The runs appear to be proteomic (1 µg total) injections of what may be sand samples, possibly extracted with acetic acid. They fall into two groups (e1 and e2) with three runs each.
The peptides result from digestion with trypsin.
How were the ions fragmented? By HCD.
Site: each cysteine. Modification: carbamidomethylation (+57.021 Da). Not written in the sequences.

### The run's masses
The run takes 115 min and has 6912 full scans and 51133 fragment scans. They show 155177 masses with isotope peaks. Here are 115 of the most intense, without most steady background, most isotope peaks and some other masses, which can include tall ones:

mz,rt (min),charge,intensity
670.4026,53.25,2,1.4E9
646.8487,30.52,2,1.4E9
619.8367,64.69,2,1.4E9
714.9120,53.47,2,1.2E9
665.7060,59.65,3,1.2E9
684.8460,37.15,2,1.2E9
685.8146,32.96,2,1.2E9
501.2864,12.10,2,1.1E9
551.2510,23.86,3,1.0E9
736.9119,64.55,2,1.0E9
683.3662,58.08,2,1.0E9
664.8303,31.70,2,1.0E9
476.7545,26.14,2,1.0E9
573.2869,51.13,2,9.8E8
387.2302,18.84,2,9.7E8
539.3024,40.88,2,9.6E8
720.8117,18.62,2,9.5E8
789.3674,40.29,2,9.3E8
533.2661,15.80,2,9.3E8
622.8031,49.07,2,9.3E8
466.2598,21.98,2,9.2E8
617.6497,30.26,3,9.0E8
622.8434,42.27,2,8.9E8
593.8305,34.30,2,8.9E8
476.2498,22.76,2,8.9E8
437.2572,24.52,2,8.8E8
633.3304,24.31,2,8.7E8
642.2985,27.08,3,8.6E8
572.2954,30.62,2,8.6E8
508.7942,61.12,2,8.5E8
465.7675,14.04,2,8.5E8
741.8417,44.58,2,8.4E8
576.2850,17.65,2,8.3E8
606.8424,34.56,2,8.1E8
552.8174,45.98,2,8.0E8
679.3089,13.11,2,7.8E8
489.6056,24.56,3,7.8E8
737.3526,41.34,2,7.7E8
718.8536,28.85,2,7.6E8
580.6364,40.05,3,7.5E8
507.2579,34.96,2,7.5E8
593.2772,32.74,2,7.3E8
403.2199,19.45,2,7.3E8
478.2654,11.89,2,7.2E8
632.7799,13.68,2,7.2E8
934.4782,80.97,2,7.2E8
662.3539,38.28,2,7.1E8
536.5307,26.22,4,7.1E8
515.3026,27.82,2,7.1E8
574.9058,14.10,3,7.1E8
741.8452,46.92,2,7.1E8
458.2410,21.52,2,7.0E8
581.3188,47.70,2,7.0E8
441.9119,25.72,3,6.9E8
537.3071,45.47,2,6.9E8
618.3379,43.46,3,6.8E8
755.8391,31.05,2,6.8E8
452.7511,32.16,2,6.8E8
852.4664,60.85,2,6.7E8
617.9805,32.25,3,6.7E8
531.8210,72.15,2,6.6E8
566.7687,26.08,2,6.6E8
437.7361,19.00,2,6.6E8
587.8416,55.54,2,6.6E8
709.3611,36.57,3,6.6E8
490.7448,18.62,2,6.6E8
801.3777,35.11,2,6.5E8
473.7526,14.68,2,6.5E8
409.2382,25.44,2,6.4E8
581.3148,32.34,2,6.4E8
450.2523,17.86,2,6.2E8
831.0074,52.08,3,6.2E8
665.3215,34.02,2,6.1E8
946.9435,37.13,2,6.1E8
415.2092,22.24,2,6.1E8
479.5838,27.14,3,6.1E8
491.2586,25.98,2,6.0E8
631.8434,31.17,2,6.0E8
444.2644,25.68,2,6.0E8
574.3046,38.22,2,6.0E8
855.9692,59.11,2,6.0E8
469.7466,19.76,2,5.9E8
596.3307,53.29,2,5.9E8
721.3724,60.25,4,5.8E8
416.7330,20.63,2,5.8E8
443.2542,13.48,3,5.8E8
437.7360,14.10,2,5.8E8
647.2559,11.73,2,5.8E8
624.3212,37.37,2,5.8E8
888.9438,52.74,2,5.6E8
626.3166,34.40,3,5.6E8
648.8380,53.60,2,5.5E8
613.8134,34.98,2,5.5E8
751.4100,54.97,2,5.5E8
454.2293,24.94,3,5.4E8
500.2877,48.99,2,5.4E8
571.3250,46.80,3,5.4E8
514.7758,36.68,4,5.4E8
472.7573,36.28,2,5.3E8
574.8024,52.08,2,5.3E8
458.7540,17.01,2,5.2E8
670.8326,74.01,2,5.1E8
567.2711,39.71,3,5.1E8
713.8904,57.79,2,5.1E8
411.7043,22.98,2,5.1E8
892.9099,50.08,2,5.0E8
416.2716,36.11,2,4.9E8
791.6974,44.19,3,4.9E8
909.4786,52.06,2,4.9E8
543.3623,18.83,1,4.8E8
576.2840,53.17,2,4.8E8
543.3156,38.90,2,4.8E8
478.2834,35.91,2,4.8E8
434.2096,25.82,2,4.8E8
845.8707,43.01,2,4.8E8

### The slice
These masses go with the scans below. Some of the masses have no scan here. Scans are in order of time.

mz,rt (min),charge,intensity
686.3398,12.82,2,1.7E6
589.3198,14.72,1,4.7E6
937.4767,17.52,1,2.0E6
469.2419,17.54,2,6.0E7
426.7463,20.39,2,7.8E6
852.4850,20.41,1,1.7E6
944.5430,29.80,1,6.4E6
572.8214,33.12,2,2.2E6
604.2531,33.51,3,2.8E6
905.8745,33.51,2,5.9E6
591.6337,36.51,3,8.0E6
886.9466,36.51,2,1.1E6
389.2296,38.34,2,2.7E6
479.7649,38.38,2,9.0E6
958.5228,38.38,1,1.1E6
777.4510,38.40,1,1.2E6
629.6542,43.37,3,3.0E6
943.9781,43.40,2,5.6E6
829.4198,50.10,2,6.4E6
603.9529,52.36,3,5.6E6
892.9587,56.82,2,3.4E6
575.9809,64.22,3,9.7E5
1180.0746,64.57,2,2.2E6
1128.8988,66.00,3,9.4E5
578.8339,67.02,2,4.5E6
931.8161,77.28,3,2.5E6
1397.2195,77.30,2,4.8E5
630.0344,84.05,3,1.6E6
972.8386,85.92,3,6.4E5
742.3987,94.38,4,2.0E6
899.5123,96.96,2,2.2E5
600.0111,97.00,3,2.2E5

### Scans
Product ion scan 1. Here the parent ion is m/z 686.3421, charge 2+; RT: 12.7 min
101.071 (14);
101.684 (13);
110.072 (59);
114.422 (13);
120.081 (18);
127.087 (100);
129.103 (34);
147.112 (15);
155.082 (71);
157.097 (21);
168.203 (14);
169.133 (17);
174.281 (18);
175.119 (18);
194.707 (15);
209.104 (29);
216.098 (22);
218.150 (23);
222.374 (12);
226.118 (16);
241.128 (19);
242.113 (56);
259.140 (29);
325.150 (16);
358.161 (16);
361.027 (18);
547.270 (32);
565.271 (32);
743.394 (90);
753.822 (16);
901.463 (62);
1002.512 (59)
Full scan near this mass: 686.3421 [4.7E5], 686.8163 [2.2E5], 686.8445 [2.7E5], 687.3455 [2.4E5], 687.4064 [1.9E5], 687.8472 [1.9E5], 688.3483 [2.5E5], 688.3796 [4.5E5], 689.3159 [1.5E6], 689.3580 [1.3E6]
Best match: GPSQTGTPVAEEAK
Certainty: very high, 99%
Competing matches: nothing close
Peak identities:
- 101.071: immonium Q
- 127.087: a2
- 129.103: y1-H2O
- 147.112: y1
- 155.082: b2
- 216.098: internal SQ
- 218.150: y2
- 242.113: b3
- 547.270: y5
- 743.394: y7
- 901.463: y9
- 1002.512: y10

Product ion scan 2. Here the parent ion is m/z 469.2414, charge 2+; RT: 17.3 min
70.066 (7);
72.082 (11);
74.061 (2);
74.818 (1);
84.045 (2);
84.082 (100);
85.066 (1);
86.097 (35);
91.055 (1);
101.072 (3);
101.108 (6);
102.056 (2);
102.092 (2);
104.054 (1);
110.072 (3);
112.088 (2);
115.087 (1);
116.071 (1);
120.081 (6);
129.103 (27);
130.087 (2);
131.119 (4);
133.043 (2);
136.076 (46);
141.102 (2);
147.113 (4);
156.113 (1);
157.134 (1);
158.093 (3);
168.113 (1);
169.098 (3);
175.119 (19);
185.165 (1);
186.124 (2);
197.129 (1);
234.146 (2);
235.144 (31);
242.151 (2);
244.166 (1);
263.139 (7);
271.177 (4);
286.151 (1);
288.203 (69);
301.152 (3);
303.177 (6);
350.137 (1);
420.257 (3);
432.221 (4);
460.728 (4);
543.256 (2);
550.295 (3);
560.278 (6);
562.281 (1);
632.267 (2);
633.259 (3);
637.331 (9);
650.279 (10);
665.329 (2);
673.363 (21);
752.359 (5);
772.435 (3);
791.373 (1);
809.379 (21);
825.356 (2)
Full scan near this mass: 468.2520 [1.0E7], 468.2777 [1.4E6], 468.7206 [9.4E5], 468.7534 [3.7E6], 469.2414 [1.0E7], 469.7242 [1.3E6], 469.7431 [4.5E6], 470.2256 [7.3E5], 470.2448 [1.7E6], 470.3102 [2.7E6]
Best match: KGDSFDIR
Certainty: very high, 99%
Competing matches: nothing close
Peak identities:
- 84.082: immonium K-NH3
- 86.097: immonium L/I
- 101.108: a1
- 112.088: immonium R-NH3
- 120.081: immonium F
- 158.093: y1-NH3
- 168.113: b2-H2O
- 169.098: b2-NH3
- 175.119: y1
- 186.124: b2
- 271.177: y2-NH3
- 288.203: y2
- 301.152: b3
- 350.137: internal DSF
- 460.728: precursor-NH3 2+
- 550.295: y4
- 632.267: b6-H2O
- 637.331: y5
- 650.279: b6
- 752.359: y6
- 791.373: y7-H2O
- 809.379: y7
Probable co-eluting peptide: YVLQEQR, charge 2, m/z 468.25; its peaks: b2 263.139, y2 303.177, y3 432.221, y4 560.278, y5 673.363, y6 772.435

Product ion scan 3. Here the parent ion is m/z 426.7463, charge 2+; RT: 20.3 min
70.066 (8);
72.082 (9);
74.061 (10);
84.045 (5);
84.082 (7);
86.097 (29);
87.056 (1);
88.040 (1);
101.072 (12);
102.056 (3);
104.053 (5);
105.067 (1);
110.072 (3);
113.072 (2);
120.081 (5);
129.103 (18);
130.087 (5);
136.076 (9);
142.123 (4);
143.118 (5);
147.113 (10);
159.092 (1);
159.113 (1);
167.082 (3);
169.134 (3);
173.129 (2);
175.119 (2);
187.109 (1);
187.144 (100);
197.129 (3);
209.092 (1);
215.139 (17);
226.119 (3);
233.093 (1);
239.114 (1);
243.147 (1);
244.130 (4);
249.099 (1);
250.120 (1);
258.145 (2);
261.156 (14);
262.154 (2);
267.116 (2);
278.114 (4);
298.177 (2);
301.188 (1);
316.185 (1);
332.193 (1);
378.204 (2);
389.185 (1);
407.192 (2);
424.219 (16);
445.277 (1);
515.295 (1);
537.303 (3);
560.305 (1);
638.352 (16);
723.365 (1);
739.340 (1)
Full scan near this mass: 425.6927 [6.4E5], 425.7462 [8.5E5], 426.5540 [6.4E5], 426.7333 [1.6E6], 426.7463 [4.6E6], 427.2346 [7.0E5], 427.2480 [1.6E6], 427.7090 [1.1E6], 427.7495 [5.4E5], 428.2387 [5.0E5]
Best match: TITIYNK
Certainty: very high, 99%
Competing matches: nothing close
Peak identities:
- 74.061: a1
- 84.082: immonium K-NH3
- 86.097: immonium L/I
- 87.056: immonium N
- 129.103: y1-H2O
- 130.087: y1-NH3
- 136.076: immonium Y
- 147.113: y1
- 187.144: a2
- 197.129: b2-H2O
- 215.139: b2
- 243.147: y2-H2O
- 244.130: y2-NH3
- 250.120: internal YN-CO
- 261.156: y2
- 278.114: internal YN
- 298.177: b3-H2O
- 316.185: b3
- 378.204: internal TIY
- 407.192: y3-NH3
- 424.219: y3
- 537.303: y4
- 638.352: y5

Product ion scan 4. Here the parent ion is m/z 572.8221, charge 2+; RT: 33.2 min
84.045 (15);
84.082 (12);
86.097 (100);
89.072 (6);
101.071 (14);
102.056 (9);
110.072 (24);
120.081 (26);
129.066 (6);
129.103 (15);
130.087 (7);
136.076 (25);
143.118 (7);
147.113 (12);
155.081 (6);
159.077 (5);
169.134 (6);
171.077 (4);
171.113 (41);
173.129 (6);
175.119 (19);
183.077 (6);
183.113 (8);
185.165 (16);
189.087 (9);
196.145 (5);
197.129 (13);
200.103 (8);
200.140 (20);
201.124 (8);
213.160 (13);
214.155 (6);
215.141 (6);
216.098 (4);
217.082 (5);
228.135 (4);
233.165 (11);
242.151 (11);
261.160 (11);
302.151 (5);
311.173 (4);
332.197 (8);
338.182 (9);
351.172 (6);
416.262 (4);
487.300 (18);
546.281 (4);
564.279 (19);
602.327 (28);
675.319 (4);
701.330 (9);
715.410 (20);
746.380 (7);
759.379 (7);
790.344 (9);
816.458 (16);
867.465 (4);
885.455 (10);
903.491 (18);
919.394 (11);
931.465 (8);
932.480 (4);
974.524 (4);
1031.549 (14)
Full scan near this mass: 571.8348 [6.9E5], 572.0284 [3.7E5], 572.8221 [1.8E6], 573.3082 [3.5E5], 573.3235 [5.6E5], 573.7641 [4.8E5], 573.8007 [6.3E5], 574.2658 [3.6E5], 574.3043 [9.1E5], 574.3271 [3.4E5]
Best match: LGASTIDAQLR
Certainty: very high, 99%
Competing matches: nothing close
Peak identities:
- 84.045: immonium Q-NH3
- 86.097: immonium L/I
- 101.071: immonium Q
- 143.118: a2
- 171.113: b2
- 175.119: y1
- 214.155: a3
- 216.098: internal GAS
- 242.151: b3
- 311.173: b4-H2O
- 416.262: y3
- 487.300: y4
- 602.327: y5
- 715.410: y6
- 816.458: y7
- 903.491: y8
- 974.524: y9
- 1031.549: y10

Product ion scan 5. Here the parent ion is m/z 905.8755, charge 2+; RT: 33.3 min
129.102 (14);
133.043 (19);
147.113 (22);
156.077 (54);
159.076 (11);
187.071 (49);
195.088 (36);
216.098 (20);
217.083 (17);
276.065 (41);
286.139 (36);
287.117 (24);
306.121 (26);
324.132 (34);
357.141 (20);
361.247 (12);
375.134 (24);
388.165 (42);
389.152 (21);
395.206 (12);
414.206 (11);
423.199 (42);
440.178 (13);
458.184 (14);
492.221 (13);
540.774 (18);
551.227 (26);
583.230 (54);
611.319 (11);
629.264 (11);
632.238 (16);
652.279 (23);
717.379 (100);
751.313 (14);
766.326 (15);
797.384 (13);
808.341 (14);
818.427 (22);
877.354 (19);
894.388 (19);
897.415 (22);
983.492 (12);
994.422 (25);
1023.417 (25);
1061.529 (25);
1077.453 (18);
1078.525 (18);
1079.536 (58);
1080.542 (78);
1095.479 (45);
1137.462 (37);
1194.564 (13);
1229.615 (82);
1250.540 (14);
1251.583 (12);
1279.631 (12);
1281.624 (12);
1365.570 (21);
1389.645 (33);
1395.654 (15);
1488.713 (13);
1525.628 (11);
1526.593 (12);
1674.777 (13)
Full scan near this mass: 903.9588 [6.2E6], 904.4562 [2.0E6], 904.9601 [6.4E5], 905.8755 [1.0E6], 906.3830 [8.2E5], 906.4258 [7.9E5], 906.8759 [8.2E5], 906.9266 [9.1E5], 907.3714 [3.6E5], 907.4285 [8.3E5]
Best match: GEVCDLNEQNTYTMH
Certainty: very high, 99%
Competing matches: nothing close
Peak identities:
- 133.043: immonium C(cam)
- 156.077: y1
- 159.076: a2
- 187.071: b2
- 286.139: b3
- 287.117: y2
- 375.134: internal VCD
- 388.165: y3
- 389.152: internal EVC
- 551.227: y4
- 652.279: y5
- 766.326: y6
- 877.354: y14 2+
- 894.388: y7
- 1023.417: y8
- 1137.462: y9
- 1250.540: y10
- 1365.570: y11
- 1525.628: y12

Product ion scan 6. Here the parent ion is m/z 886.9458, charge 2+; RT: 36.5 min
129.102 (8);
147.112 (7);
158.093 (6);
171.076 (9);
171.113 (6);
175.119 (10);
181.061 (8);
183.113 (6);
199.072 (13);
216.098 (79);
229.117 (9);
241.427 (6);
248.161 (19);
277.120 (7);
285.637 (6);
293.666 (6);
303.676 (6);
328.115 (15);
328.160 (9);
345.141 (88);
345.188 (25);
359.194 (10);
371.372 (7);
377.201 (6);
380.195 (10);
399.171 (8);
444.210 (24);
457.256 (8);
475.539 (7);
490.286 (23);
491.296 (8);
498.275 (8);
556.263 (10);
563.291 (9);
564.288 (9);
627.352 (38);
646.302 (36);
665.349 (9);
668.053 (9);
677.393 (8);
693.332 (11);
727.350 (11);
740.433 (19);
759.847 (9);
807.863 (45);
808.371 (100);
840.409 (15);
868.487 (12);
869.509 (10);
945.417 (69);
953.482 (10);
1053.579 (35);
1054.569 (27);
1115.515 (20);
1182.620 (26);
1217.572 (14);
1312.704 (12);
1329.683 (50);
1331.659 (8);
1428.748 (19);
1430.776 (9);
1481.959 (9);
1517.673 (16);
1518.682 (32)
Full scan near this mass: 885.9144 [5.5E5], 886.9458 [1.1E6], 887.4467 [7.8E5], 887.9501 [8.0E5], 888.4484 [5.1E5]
Best match: SQEVFEGQQIHLETK
Certainty: very high, 99%
Competing matches: nothing close
Peak identities:
- 129.102: y1-H2O
- 147.112: y1
- 199.072: b2-NH3
- 216.098: b2
- 229.117: internal EV
- 248.161: y2
- 277.120: internal FE
- 328.115: b3-NH3
- 345.141: b3
- 359.194: y3-H2O
- 377.201: y3
- 380.195: internal HLE
- 444.210: b4
- 490.286: y4
- 627.352: y5
- 665.349: y11 2+
- 740.433: y6
- 868.487: y7
- 1053.579: y9
- 1182.620: y10
- 1329.683: y11
- 1428.748: y12

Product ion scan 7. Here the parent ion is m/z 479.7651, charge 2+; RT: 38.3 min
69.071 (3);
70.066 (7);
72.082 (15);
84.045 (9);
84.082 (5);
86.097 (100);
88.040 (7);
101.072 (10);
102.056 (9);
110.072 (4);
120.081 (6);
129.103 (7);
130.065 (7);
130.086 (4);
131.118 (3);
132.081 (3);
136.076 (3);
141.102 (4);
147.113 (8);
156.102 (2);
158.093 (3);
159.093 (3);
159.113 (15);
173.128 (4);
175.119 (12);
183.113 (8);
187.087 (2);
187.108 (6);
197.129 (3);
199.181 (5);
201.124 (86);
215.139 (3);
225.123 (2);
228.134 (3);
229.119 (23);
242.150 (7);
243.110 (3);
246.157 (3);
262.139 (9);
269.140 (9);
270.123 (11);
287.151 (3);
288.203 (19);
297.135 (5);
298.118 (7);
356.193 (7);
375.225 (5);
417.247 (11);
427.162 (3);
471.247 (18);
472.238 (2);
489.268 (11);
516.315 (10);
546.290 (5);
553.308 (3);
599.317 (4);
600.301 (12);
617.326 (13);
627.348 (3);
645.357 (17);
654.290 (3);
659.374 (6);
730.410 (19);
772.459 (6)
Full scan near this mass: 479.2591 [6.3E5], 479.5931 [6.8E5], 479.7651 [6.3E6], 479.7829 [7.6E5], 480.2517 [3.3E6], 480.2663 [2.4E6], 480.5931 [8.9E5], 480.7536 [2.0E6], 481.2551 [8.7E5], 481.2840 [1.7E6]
Best match: DLIQNLDK
Certainty: very high, 99%
Competing matches: nothing close
Peak identities:
- 84.045: immonium Q-NH3
- 84.082: immonium K-NH3
- 86.097: immonium L/I
- 88.040: a1
- 101.072: immonium Q
- 129.103: y1-H2O
- 130.086: y1-NH3
- 147.113: y1
- 201.124: a2
- 228.134: internal NL
- 229.119: b2
- 242.150: internal IQ
- 243.110: internal QN
- 262.139: y2
- 356.193: internal IQN
- 375.225: y3
- 471.247: precursor-NH3 2+
- 472.238: y4-NH3
- 489.268: y4
- 599.317: y5-H2O
- 600.301: y5-NH3
- 617.326: y5
- 730.410: y6

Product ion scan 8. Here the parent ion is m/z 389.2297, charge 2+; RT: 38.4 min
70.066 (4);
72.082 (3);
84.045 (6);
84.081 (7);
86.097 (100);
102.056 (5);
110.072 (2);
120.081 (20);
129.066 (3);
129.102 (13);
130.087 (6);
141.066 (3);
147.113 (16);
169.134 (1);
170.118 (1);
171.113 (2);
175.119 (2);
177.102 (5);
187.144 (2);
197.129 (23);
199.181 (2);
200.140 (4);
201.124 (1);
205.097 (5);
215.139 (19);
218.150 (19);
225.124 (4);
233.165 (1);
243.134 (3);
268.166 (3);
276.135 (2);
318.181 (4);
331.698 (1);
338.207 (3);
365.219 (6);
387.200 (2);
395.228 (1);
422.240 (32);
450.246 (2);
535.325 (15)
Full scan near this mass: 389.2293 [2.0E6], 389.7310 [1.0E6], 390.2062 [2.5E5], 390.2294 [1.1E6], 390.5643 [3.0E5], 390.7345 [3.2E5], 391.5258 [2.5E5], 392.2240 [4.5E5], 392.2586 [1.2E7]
Best match: ELLGFAK
Certainty: very high, 99%
Competing matches: nothing close
Peak identities:
- 84.045: immonium E-H2O
- 84.081: immonium K-NH3
- 86.097: immonium L/I
- 102.056: a1
- 120.081: immonium F
- 129.102: y1-H2O
- 130.087: y1-NH3
- 147.113: y1
- 171.113: internal LG
- 177.102: internal GF-CO
- 200.140: y2-H2O
- 201.124: y2-NH3
- 205.097: internal GF
- 215.139: a2
- 218.150: y2
- 225.124: b2-H2O
- 243.134: b2
- 268.166: y5 2+
- 276.135: internal GFA
- 318.181: internal LGF
- 338.207: b3-H2O
- 365.219: y3
- 395.228: b4-H2O
- 422.240: y4
- 535.325: y5

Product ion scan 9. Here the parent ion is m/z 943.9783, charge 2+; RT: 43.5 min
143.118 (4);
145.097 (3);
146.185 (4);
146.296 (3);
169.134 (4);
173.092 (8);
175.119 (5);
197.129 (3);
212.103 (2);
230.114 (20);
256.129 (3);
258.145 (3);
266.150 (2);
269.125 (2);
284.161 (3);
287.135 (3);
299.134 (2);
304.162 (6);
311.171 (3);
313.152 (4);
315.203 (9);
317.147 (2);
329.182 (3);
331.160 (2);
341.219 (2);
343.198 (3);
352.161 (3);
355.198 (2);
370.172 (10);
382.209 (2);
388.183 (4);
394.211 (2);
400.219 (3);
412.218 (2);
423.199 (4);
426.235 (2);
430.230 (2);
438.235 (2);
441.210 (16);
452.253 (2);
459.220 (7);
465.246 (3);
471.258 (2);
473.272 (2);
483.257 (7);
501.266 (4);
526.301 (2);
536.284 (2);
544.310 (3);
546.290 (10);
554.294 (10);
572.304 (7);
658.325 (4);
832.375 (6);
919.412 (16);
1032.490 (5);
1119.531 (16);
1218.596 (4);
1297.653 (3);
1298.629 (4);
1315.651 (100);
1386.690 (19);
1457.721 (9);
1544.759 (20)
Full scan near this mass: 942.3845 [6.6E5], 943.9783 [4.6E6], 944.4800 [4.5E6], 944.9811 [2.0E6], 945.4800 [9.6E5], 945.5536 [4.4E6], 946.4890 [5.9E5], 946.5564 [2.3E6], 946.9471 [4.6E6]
Best match: TAGISAAPVSISGNDLEER
Certainty: very high, 99%
Competing matches: nothing close
Peak identities:
- 145.097: a2
- 169.134: internal PV-CO
- 173.092: b2
- 175.119: y1
- 197.129: internal PV
- 212.103: b3-H2O
- 230.114: b3
- 258.145: internal GIS
- 266.150: internal PVS-H2O
- 284.161: internal PVS
- 287.135: y2-NH3
- 304.162: y2
- 315.203: a4
- 329.182: internal AGIS
- 343.198: b4
- 355.198: internal APVS
- 412.218: b5-H2O
- 430.230: b5
- 473.272: a6
- 483.257: b6-H2O
- 501.266: b6
- 544.310: a7
- 546.290: y4
- 554.294: b7-H2O
- 572.304: b7
- 658.325: y12 2+
- 832.375: y7
- 919.412: y8
- 1032.490: y9
- 1119.531: y10
- 1218.596: y11
- 1298.629: y12-NH3
- 1315.651: y12
- 1386.690: y13
- 1457.721: y14
- 1544.759: y15

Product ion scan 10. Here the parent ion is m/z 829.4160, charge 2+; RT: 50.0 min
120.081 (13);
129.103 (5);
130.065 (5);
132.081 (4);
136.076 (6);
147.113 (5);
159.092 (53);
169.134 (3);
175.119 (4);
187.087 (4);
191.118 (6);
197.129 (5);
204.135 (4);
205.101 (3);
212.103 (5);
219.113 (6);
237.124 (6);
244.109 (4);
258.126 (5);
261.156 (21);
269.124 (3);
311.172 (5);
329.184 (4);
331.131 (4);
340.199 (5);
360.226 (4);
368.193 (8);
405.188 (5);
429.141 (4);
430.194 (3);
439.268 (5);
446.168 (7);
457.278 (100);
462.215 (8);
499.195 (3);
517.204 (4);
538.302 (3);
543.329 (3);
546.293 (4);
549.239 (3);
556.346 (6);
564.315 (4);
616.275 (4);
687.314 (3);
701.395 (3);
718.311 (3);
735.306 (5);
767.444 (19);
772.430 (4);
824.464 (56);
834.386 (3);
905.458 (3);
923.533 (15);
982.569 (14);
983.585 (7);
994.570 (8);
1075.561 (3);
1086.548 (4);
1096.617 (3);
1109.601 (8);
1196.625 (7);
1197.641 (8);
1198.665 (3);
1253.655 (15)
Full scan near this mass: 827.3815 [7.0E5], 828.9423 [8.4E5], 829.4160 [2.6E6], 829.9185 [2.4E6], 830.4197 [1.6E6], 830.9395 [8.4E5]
Best match: FAWGSDAVGPNVPVGGK
Certainty: high, 90%
Competing matches: nothing close
Peak identities:
- 120.081: immonium F
- 129.103: y1-H2O
- 147.113: y1
- 159.092: immonium W
- 169.134: internal VP-CO
- 191.118: a2
- 197.129: internal VP
- 204.135: y2
- 212.103: internal PN
- 219.113: b2
- 244.109: internal WG
- 258.126: internal AW
- 261.156: y3
- 269.124: internal GPN
- 311.172: internal PNV
- 360.226: y4
- 368.193: internal VGPN
- 446.168: internal WGSD
- 457.278: y5
- 462.215: b4
- 546.293: y12-H2O 2+
- 556.346: y6
- 564.315: internal PNVPVG
- 735.306: b7
- 767.444: y8
- 824.464: y9
- 834.386: b8
- 923.533: y10
- 994.570: y11
- 1109.601: y12
- 1196.625: y13
- 1253.655: y14
Probable co-eluting peptide: SMLGATNPLASAPGTIR, charge 2, m/z 828.94; its peaks: y1 175.119, y5 543.329, y7 701.395, y8 772.430, y10 982.569, y11 1096.617

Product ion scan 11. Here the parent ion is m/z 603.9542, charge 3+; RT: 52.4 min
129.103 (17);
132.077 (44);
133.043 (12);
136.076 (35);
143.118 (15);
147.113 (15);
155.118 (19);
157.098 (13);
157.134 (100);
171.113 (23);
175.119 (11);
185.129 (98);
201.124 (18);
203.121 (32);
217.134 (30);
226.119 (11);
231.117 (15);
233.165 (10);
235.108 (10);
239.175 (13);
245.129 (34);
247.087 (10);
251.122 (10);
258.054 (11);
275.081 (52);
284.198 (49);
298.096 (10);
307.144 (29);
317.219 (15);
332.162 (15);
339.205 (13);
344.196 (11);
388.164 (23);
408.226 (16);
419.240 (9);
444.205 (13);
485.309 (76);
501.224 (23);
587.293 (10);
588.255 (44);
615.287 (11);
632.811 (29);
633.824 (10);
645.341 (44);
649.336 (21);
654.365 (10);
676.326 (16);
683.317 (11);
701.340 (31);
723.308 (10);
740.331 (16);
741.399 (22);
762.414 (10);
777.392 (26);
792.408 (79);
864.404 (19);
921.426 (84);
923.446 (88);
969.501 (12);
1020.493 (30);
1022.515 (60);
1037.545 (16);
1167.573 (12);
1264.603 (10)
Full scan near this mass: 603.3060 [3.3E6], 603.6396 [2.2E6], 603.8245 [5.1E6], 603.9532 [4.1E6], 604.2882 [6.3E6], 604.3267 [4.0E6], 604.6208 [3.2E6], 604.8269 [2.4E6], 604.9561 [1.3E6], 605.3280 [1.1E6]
Best match: NCLASPFVGYLSGHCK
Certainty: very high, 99%
Competing matches: nothing close
Peak identities:
- 129.103: y1-H2O
- 133.043: immonium C(cam)
- 136.076: immonium Y
- 147.113: y1
- 247.087: a2
- 258.054: b2-NH3
- 275.081: b2
- 307.144: y2
- 332.162: internal SPF
- 344.196: internal PFV
- 388.164: b3
- 444.205: y3
- 501.224: y4
- 588.255: y5
- 632.811: y11 2+
- 676.326: y12 2+
- 701.340: y6
- 864.404: y7
- 921.426: y8
- 1020.493: y9
- 1167.573: y10
- 1264.603: y11
Probable co-eluting peptide: QHGSSSVGVDISFVNFK, charge 3, m/z 603.31; its peaks: y3 408.226, y5 654.365, b8 740.331, y8 969.501

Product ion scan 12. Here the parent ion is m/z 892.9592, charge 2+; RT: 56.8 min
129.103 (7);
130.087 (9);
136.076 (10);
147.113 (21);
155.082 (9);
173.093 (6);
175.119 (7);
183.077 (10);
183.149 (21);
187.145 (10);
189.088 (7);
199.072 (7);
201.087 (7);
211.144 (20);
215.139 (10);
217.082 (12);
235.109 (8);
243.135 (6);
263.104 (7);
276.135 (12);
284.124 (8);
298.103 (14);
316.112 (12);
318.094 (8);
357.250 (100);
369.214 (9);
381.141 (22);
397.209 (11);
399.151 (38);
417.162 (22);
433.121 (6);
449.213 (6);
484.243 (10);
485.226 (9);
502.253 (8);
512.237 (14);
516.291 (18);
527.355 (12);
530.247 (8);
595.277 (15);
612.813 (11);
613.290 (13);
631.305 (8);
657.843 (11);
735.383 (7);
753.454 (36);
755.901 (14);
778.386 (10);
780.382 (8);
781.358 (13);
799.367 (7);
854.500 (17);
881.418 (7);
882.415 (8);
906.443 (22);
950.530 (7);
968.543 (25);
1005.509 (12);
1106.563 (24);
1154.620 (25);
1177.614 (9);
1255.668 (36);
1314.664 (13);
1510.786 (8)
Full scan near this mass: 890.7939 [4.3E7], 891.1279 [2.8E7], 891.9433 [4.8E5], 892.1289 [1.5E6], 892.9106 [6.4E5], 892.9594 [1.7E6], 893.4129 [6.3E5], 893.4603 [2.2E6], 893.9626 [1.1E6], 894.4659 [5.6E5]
Best match: EADTLTWNTPEGIPIK
Certainty: very high, 99%
Competing matches: nothing close
Peak identities:
- 129.103: y1-H2O
- 130.087: y1-NH3
- 147.113: y1
- 173.093: a2
- 183.077: b2-H2O
- 183.149: internal IP-CO
- 187.145: internal TL-CO
- 189.088: internal DT-CO
- 199.072: internal DT-H2O
- 201.087: b2
- 211.144: internal IP
- 215.139: internal TL
- 217.082: internal DT
- 284.124: internal PEG
- 298.103: b3-H2O
- 316.112: b3
- 357.250: y3
- 397.209: internal PEGI
- 399.151: b4-H2O
- 417.162: b4
- 502.253: a5
- 512.237: b5-H2O
- 527.355: y5
- 530.247: b5
- 613.290: b6-H2O
- 753.454: y7
- 799.367: b7-H2O
- 854.500: y8
- 950.530: y9-H2O
- 968.543: y9
- 1154.620: y10
- 1255.668: y11

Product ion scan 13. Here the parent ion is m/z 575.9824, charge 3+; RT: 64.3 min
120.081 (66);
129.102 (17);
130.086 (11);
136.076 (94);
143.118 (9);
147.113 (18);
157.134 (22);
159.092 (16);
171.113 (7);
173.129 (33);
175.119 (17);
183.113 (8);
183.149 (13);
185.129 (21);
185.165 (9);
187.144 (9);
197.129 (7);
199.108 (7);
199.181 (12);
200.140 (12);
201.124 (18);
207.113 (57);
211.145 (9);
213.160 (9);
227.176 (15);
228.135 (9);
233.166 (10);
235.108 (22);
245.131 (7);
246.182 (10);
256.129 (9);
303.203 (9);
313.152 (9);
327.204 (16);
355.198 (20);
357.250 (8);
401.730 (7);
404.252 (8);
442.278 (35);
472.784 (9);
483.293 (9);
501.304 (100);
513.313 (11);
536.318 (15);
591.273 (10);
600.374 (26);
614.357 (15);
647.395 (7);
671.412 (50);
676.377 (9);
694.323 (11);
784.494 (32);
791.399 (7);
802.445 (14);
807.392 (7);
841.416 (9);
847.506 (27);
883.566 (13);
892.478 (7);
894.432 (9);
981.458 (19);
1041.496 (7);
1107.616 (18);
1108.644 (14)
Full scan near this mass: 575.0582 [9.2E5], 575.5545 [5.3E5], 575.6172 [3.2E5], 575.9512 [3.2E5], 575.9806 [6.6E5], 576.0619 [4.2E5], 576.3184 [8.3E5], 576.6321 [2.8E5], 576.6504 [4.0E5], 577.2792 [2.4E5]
Best match: AYFSAATMVIAVPTGVK
Certainty: very high, 99%
Competing matches: nothing close
Peak identities:
- 120.081: immonium F
- 129.102: y1-H2O
- 130.086: y1-NH3
- 136.076: immonium Y
- 143.118: internal AV-CO
- 147.113: y1
- 157.134: internal IA-CO
- 171.113: internal AV
- 185.129: internal IA
- 185.165: internal VI-CO
- 197.129: internal VP
- 199.108: internal PT
- 207.113: a2
- 213.160: internal VI
- 235.108: b2
- 246.182: y2
- 256.129: internal PTG
- 303.203: y3
- 327.204: y7-H2O 2+
- 355.198: internal VPTG
- 404.252: y4
- 483.293: y5-H2O
- 501.304: y5
- 600.374: y6
- 671.412: y7
- 694.323: b7-H2O
- 784.494: y8
- 883.566: y9

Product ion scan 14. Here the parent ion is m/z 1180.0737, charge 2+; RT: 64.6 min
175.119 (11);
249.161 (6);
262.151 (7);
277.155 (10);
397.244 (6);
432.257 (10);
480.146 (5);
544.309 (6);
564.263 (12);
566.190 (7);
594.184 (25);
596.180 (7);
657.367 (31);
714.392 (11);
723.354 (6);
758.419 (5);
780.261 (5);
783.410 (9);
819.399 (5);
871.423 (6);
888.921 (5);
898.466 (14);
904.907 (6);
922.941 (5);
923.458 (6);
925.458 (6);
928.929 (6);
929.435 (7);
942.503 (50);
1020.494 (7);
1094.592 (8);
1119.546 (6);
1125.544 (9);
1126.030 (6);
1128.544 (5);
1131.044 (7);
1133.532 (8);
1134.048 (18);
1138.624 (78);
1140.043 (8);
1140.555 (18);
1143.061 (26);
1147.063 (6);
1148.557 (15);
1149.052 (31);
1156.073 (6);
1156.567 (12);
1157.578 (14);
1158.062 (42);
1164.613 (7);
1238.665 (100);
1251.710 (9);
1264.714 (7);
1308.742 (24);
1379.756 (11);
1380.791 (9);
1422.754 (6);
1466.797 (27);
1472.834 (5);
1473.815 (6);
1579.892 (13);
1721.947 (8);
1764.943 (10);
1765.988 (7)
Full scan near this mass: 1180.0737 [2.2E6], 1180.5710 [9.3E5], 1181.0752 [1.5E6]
Best match: unassigned

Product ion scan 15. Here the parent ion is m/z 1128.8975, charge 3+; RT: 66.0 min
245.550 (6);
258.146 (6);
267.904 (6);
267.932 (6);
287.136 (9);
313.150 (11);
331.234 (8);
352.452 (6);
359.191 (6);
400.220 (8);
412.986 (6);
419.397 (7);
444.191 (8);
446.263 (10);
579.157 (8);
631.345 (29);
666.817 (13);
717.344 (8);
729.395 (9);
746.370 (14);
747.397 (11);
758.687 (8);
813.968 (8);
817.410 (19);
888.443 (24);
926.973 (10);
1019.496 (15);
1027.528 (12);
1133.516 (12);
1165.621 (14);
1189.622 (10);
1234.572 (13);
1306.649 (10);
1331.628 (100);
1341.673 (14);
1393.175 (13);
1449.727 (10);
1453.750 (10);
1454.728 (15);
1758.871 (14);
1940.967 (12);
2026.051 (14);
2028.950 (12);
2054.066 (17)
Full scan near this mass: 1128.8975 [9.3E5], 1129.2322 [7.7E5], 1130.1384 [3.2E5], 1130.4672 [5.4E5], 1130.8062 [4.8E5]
Best match: SIGTQLFFN(deam)RPNIYSSNLPTNMAADNADLAK
Certainty: low, 55%
Competing matches: SIGTQLFFNRPN(deam)IYSSNLPTNMAADNADLAK [very low, 20%]; SIGTQLFFNRPNIYSSN(deam)LPTNMAADNADLAK [very low, 15%]
The site of the modification is ambiguous.
Peak identities, taking the likeliest candidate:
- 258.146: b3
- 287.136: internal GTQ
- 313.150: internal PTN
- 331.234: y3
- 359.191: b4
- 400.220: internal IGTQ
- 444.191: internal PTNM
- 446.263: y4
- 631.345: y6
- 729.395: b7-H2O
- 746.370: y7
- 747.397: b7
- 817.410: y8
- 888.443: y9
- 1019.496: y10
- 1027.528: b18 2+
- 1133.516: y11
- 1165.621: b10
- 1234.572: y12
- 1331.628: y13
- 1393.175: y25 2+
- 1449.727: y26 2+
- 1940.967: b17
- 2026.051: a18
- 2054.066: b18

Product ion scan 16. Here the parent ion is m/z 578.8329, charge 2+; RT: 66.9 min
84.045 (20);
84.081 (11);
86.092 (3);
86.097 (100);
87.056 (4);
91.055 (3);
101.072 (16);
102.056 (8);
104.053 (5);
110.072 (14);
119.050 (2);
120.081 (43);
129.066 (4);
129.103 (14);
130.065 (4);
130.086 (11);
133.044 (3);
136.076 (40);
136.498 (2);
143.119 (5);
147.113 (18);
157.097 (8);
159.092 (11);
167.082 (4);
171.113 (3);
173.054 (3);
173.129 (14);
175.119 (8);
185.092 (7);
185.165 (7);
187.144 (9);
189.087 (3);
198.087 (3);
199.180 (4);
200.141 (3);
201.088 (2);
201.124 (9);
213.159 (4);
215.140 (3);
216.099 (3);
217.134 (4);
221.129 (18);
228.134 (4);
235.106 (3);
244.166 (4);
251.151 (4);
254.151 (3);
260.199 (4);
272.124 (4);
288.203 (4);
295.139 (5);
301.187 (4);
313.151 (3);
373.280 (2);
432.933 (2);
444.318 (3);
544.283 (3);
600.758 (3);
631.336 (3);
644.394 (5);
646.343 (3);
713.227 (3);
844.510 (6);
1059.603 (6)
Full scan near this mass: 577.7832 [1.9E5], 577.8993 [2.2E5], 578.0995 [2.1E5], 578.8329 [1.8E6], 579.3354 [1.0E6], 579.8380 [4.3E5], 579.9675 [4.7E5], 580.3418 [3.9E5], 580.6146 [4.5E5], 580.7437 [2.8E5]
Best match: PSQSIAEALIK
Certainty: very high, 99%
Competing matches: nothing close
Peak identities:
- 84.045: immonium E-H2O
- 84.081: immonium K-NH3
- 86.097: immonium L/I
- 101.072: immonium Q
- 102.056: immonium E
- 129.103: y1-H2O
- 130.086: y1-NH3
- 147.113: y1
- 157.097: a2
- 167.082: b2-H2O
- 185.092: b2
- 260.199: y2
- 272.124: internal AEA
- 295.139: b3-H2O
- 313.151: b3
- 373.280: y3
- 444.318: y4
- 644.394: y6
- 844.510: y8
- 1059.603: y10

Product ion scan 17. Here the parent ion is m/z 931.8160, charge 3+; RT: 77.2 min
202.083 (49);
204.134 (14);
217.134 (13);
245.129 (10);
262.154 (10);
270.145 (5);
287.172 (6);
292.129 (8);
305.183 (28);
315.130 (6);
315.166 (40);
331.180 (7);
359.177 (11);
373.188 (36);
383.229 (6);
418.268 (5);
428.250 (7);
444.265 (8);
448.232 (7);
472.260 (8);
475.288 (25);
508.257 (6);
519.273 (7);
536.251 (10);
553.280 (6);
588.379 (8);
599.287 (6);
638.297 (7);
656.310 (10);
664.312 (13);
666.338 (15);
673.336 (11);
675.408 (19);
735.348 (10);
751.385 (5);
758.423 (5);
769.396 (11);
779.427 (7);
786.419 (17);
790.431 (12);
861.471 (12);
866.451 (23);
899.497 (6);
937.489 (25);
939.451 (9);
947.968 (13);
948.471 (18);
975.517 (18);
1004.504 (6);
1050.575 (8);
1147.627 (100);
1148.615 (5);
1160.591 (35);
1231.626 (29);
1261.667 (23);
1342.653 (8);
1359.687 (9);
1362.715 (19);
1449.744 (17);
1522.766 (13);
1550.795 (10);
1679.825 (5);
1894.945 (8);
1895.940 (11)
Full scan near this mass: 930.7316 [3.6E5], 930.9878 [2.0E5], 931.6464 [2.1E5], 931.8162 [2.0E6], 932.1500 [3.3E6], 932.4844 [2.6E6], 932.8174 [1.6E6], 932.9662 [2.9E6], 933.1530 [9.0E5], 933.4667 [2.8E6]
Best match: SNLIGMGIIPFQYQAGQNADSLGLTGK
Certainty: very high, 99%
Competing matches: nothing close
Peak identities:
- 202.083: b2
- 204.134: y2
- 217.134: internal PF-CO
- 245.129: internal PF
- 287.172: a3
- 292.129: internal QY
- 305.183: y3
- 315.166: b3
- 359.177: internal IGMG
- 373.188: internal PFQ
- 418.268: y4
- 428.250: b4
- 475.288: y5
- 536.251: internal PFQY
- 588.379: y6
- 599.287: b6-NH3
- 656.310: b7-NH3
- 664.312: internal PFQYQ
- 673.336: b7
- 675.408: y7
- 735.348: internal PFQYQA
- 758.423: a8
- 769.396: b8-NH3
- 786.419: b8
- 790.431: y8
- 861.471: y9
- 899.497: b9
- 939.451: y18-NH3 2+
- 947.968: y18 2+
- 948.471: y18 2+ isotope
- 975.517: y10
- 1004.504: y19 2+
- 1160.591: y12
- 1231.626: y13
- 1342.653: y14-NH3
- 1359.687: y14
- 1522.766: y15
- 1894.945: y18
- 1895.940: y18 isotope

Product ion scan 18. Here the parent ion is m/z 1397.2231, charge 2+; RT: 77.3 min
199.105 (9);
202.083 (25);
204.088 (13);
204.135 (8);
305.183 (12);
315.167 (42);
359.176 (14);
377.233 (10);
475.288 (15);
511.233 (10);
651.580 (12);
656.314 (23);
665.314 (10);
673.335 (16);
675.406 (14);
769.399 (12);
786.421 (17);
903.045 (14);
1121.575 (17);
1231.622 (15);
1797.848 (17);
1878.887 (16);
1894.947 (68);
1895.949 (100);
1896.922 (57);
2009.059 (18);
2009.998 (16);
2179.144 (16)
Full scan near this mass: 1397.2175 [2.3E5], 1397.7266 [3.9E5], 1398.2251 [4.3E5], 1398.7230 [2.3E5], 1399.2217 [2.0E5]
Same neutral mass as scan 17, in a different charge state and at about the same time. Recurring here: that scan's b7, b8, y2, y3, y5, y7, y13 and y18.
Best match: SNLIGMGIIPFQYQAGQNADSLGLTGK
Certainty: high, 90%
Competing matches: nothing close
Peak identities:
- 202.083: b2
- 204.135: y2
- 305.183: y3
- 315.167: b3
- 359.176: internal IGMG
- 475.288: y5
- 656.314: b7-NH3
- 673.335: b7
- 675.406: y7
- 769.399: b8-NH3
- 786.421: b8
- 1231.622: y13
- 1894.947: y18
- 1895.949: y18 isotope

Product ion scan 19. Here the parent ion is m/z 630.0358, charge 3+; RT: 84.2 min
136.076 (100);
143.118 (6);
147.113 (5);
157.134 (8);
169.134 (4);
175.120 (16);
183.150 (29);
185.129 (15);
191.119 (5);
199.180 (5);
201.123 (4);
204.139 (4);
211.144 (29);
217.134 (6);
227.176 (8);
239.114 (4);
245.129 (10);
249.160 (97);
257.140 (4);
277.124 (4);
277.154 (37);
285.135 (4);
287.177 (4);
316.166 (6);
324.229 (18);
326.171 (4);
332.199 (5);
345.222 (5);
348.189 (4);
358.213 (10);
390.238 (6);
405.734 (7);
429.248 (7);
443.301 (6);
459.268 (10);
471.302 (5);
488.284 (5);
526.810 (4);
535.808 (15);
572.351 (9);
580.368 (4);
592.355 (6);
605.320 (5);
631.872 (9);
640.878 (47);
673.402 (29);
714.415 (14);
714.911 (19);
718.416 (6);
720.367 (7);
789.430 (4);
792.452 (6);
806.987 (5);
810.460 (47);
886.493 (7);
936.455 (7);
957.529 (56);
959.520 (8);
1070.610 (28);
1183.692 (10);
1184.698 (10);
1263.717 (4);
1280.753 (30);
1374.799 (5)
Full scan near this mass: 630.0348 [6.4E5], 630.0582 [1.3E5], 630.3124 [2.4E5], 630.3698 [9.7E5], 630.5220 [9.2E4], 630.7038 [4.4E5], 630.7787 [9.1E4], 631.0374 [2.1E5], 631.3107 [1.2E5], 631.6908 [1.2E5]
Best match: YIIAFPIIFHTLNGIR
Certainty: very high, 99%
Competing matches: nothing close
Peak identities:
- 136.076: immonium Y
- 157.134: internal IA-CO
- 175.120: y1
- 183.150: internal PI-CO
- 185.129: internal IA
- 199.180: internal II-CO
- 211.144: internal PI
- 217.134: internal FP-CO
- 227.176: internal II
- 239.114: internal HT
- 245.129: internal FP
- 249.160: a2
- 257.140: internal FH-CO
- 277.154: b2
- 285.135: internal FH
- 316.166: internal AFP
- 324.229: internal PII
- 332.199: internal IAF
- 345.222: y3
- 358.213: internal FPI
- 390.238: b3
- 405.734: y7 2+
- 429.248: internal IAFP
- 459.268: y4
- 526.810: y9-H2O 2+
- 535.808: y9 2+
- 572.351: y5
- 592.355: y10 2+
- 631.872: y11-H2O 2+
- 640.878: y11 2+
- 673.402: y6
- 714.415: y12 2+
- 714.911: y12 2+ isotope
- 792.452: y7-H2O
- 810.460: y7
- 957.529: y8
- 1070.610: y9
- 1183.692: y10
- 1184.698: y10 isotope
- 1263.717: y11-NH3
- 1280.753: y11

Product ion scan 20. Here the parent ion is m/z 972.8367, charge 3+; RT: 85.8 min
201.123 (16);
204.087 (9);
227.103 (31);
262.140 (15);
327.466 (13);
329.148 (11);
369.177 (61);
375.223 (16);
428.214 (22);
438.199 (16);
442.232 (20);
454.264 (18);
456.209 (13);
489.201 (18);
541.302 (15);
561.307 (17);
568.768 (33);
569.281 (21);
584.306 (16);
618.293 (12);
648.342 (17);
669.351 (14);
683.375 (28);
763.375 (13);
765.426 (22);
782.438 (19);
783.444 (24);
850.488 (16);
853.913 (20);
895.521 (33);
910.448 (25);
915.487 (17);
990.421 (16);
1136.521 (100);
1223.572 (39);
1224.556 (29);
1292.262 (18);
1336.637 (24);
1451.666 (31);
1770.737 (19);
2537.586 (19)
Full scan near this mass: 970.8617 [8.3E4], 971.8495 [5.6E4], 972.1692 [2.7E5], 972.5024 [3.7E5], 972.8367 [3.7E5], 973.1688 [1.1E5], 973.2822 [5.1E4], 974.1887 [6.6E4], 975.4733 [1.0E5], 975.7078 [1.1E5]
Best match: LLQNDVVILDSPGVDLSPEFDSWIDK with an M+2 precursor
Certainty: very high, 99%
Competing matches: nothing close
Peak identities:
- 201.123: internal LS
- 227.103: internal PE
- 262.140: y2
- 329.148: internal NDV
- 369.177: internal PGVD
- 375.223: y3
- 428.214: internal NDVV
- 489.201: internal PEFD
- 561.307: y4
- 568.768: y9 2+
- 584.306: b5
- 648.342: y5
- 683.375: b6
- 763.375: y6
- 765.426: b7-NH3
- 782.438: b7
- 783.444: b7 isotope
- 895.521: b8
- 910.448: y7
- 1136.521: y9
- 1223.572: y10
- 1336.637: y11
- 1451.666: y12

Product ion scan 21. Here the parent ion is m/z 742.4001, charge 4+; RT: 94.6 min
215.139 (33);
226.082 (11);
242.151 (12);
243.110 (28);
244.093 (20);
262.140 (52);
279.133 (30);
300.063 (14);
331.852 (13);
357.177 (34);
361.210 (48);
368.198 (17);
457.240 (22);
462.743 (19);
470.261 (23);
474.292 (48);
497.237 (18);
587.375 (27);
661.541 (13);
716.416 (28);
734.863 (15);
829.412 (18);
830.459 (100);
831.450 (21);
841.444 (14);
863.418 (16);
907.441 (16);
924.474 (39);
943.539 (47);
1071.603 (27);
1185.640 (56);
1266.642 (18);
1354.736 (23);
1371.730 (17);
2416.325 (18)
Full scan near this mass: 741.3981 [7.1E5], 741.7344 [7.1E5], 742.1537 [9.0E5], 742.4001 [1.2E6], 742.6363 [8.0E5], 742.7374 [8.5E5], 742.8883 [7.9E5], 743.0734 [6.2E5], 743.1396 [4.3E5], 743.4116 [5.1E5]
Best match: none found
Part of the spectrum fits: TIGNAGLDISVNQLNEIIVDK, charge 3, m/z 742.74; its peaks: b2 215.139, y2 262.140, y3 361.210, b5 457.240, y4 474.292, y5 587.375, y6 716.416, y7 830.459, y9 1071.603, y10 1185.640

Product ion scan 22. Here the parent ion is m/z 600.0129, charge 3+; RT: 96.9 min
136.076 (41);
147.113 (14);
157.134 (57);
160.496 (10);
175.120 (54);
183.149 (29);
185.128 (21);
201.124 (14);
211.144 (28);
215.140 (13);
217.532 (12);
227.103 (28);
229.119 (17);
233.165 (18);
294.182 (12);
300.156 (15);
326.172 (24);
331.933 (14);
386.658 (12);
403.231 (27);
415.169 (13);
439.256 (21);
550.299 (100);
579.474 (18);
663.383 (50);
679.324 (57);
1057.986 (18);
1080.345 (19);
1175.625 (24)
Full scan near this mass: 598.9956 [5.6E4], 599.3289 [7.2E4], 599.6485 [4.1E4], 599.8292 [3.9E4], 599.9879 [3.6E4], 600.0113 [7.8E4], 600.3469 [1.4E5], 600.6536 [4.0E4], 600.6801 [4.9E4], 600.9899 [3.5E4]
Best match: AIDPIIDLGNLLFIDR
Certainty: high, 90%
Competing matches: nothing close
Peak identities:
- 157.134: a2
- 175.120: y1
- 183.149: internal PI-CO
- 185.128: b2
- 201.124: internal ID-CO
- 211.144: internal PI
- 229.119: internal ID
- 300.156: b3
- 326.172: internal IDP
- 403.231: y3
- 439.256: internal IDPI
- 550.299: y4
- 663.383: y5

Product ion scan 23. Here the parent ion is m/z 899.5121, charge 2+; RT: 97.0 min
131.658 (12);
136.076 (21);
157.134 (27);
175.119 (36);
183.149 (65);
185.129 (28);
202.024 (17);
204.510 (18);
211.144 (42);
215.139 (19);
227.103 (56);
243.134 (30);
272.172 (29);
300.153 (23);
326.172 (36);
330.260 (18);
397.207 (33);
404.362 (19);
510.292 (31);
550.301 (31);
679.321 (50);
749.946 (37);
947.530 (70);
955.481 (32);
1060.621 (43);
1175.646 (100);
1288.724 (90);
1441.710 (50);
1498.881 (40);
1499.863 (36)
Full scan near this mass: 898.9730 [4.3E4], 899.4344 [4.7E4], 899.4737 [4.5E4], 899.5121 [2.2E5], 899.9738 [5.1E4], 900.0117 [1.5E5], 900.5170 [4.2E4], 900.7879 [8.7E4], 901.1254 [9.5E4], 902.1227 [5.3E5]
The same neutral mass as scan 22, at another charge and at about the same time. The peaks in common include scan 22's b2, b3, y1 and y4.
Best match: AIDPIIDLGNLLFIDR
Certainty: very high, 99%
Competing matches: nothing close
Peak identities:
- 157.134: a2
- 175.119: y1
- 183.149: internal PI-CO
- 185.129: b2
- 211.144: internal PI
- 300.153: b3
- 326.172: internal IDP
- 397.207: b4
- 510.292: b5
- 550.301: y4
- 749.946: y13 2+
- 947.530: y8
- 1060.621: y9
- 1175.646: y10
- 1288.724: y11
- 1498.881: y13

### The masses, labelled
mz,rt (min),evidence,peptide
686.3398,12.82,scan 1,GPSQTGTPVAEEAK
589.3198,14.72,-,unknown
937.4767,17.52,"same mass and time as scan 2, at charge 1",KGDSFDIR
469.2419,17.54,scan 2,KGDSFDIR
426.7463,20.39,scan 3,TITIYNK
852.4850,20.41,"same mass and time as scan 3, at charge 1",TITIYNK
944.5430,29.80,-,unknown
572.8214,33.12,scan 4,LGASTIDAQLR
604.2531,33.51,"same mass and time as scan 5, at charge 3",GEVCDLNEQNTYTMH
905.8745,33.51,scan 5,GEVCDLNEQNTYTMH
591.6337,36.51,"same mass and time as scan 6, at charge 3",SQEVFEGQQIHLETK
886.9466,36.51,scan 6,SQEVFEGQQIHLETK
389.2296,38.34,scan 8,ELLGFAK
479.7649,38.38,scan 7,DLIQNLDK
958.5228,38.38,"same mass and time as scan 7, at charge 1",DLIQNLDK
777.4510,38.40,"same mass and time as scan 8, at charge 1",ELLGFAK
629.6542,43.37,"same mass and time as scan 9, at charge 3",TAGISAAPVSISGNDLEER
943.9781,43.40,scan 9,TAGISAAPVSISGNDLEER
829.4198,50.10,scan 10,FAWGSDAVGPNVPVGGK
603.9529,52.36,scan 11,NCLASPFVGYLSGHCK
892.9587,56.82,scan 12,EADTLTWNTPEGIPIK
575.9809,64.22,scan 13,AYFSAATMVIAVPTGVK
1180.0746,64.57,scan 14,unknown
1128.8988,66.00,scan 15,SIGTQLFFN(deam)RPNIYSSNLPTNMAADNADLAK (site uncertain)
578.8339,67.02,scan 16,PSQSIAEALIK
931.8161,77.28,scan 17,SNLIGMGIIPFQYQAGQNADSLGLTGK
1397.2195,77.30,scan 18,SNLIGMGIIPFQYQAGQNADSLGLTGK
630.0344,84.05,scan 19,YIIAFPIIFHTLNGIR
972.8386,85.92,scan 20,LLQNDVVILDSPGVDLSPEFDSWIDK with an M+2 precursor
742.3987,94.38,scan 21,unknown
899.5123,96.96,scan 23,AIDPIIDLGNLLFIDR
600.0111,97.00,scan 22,AIDPIIDLGNLLFIDR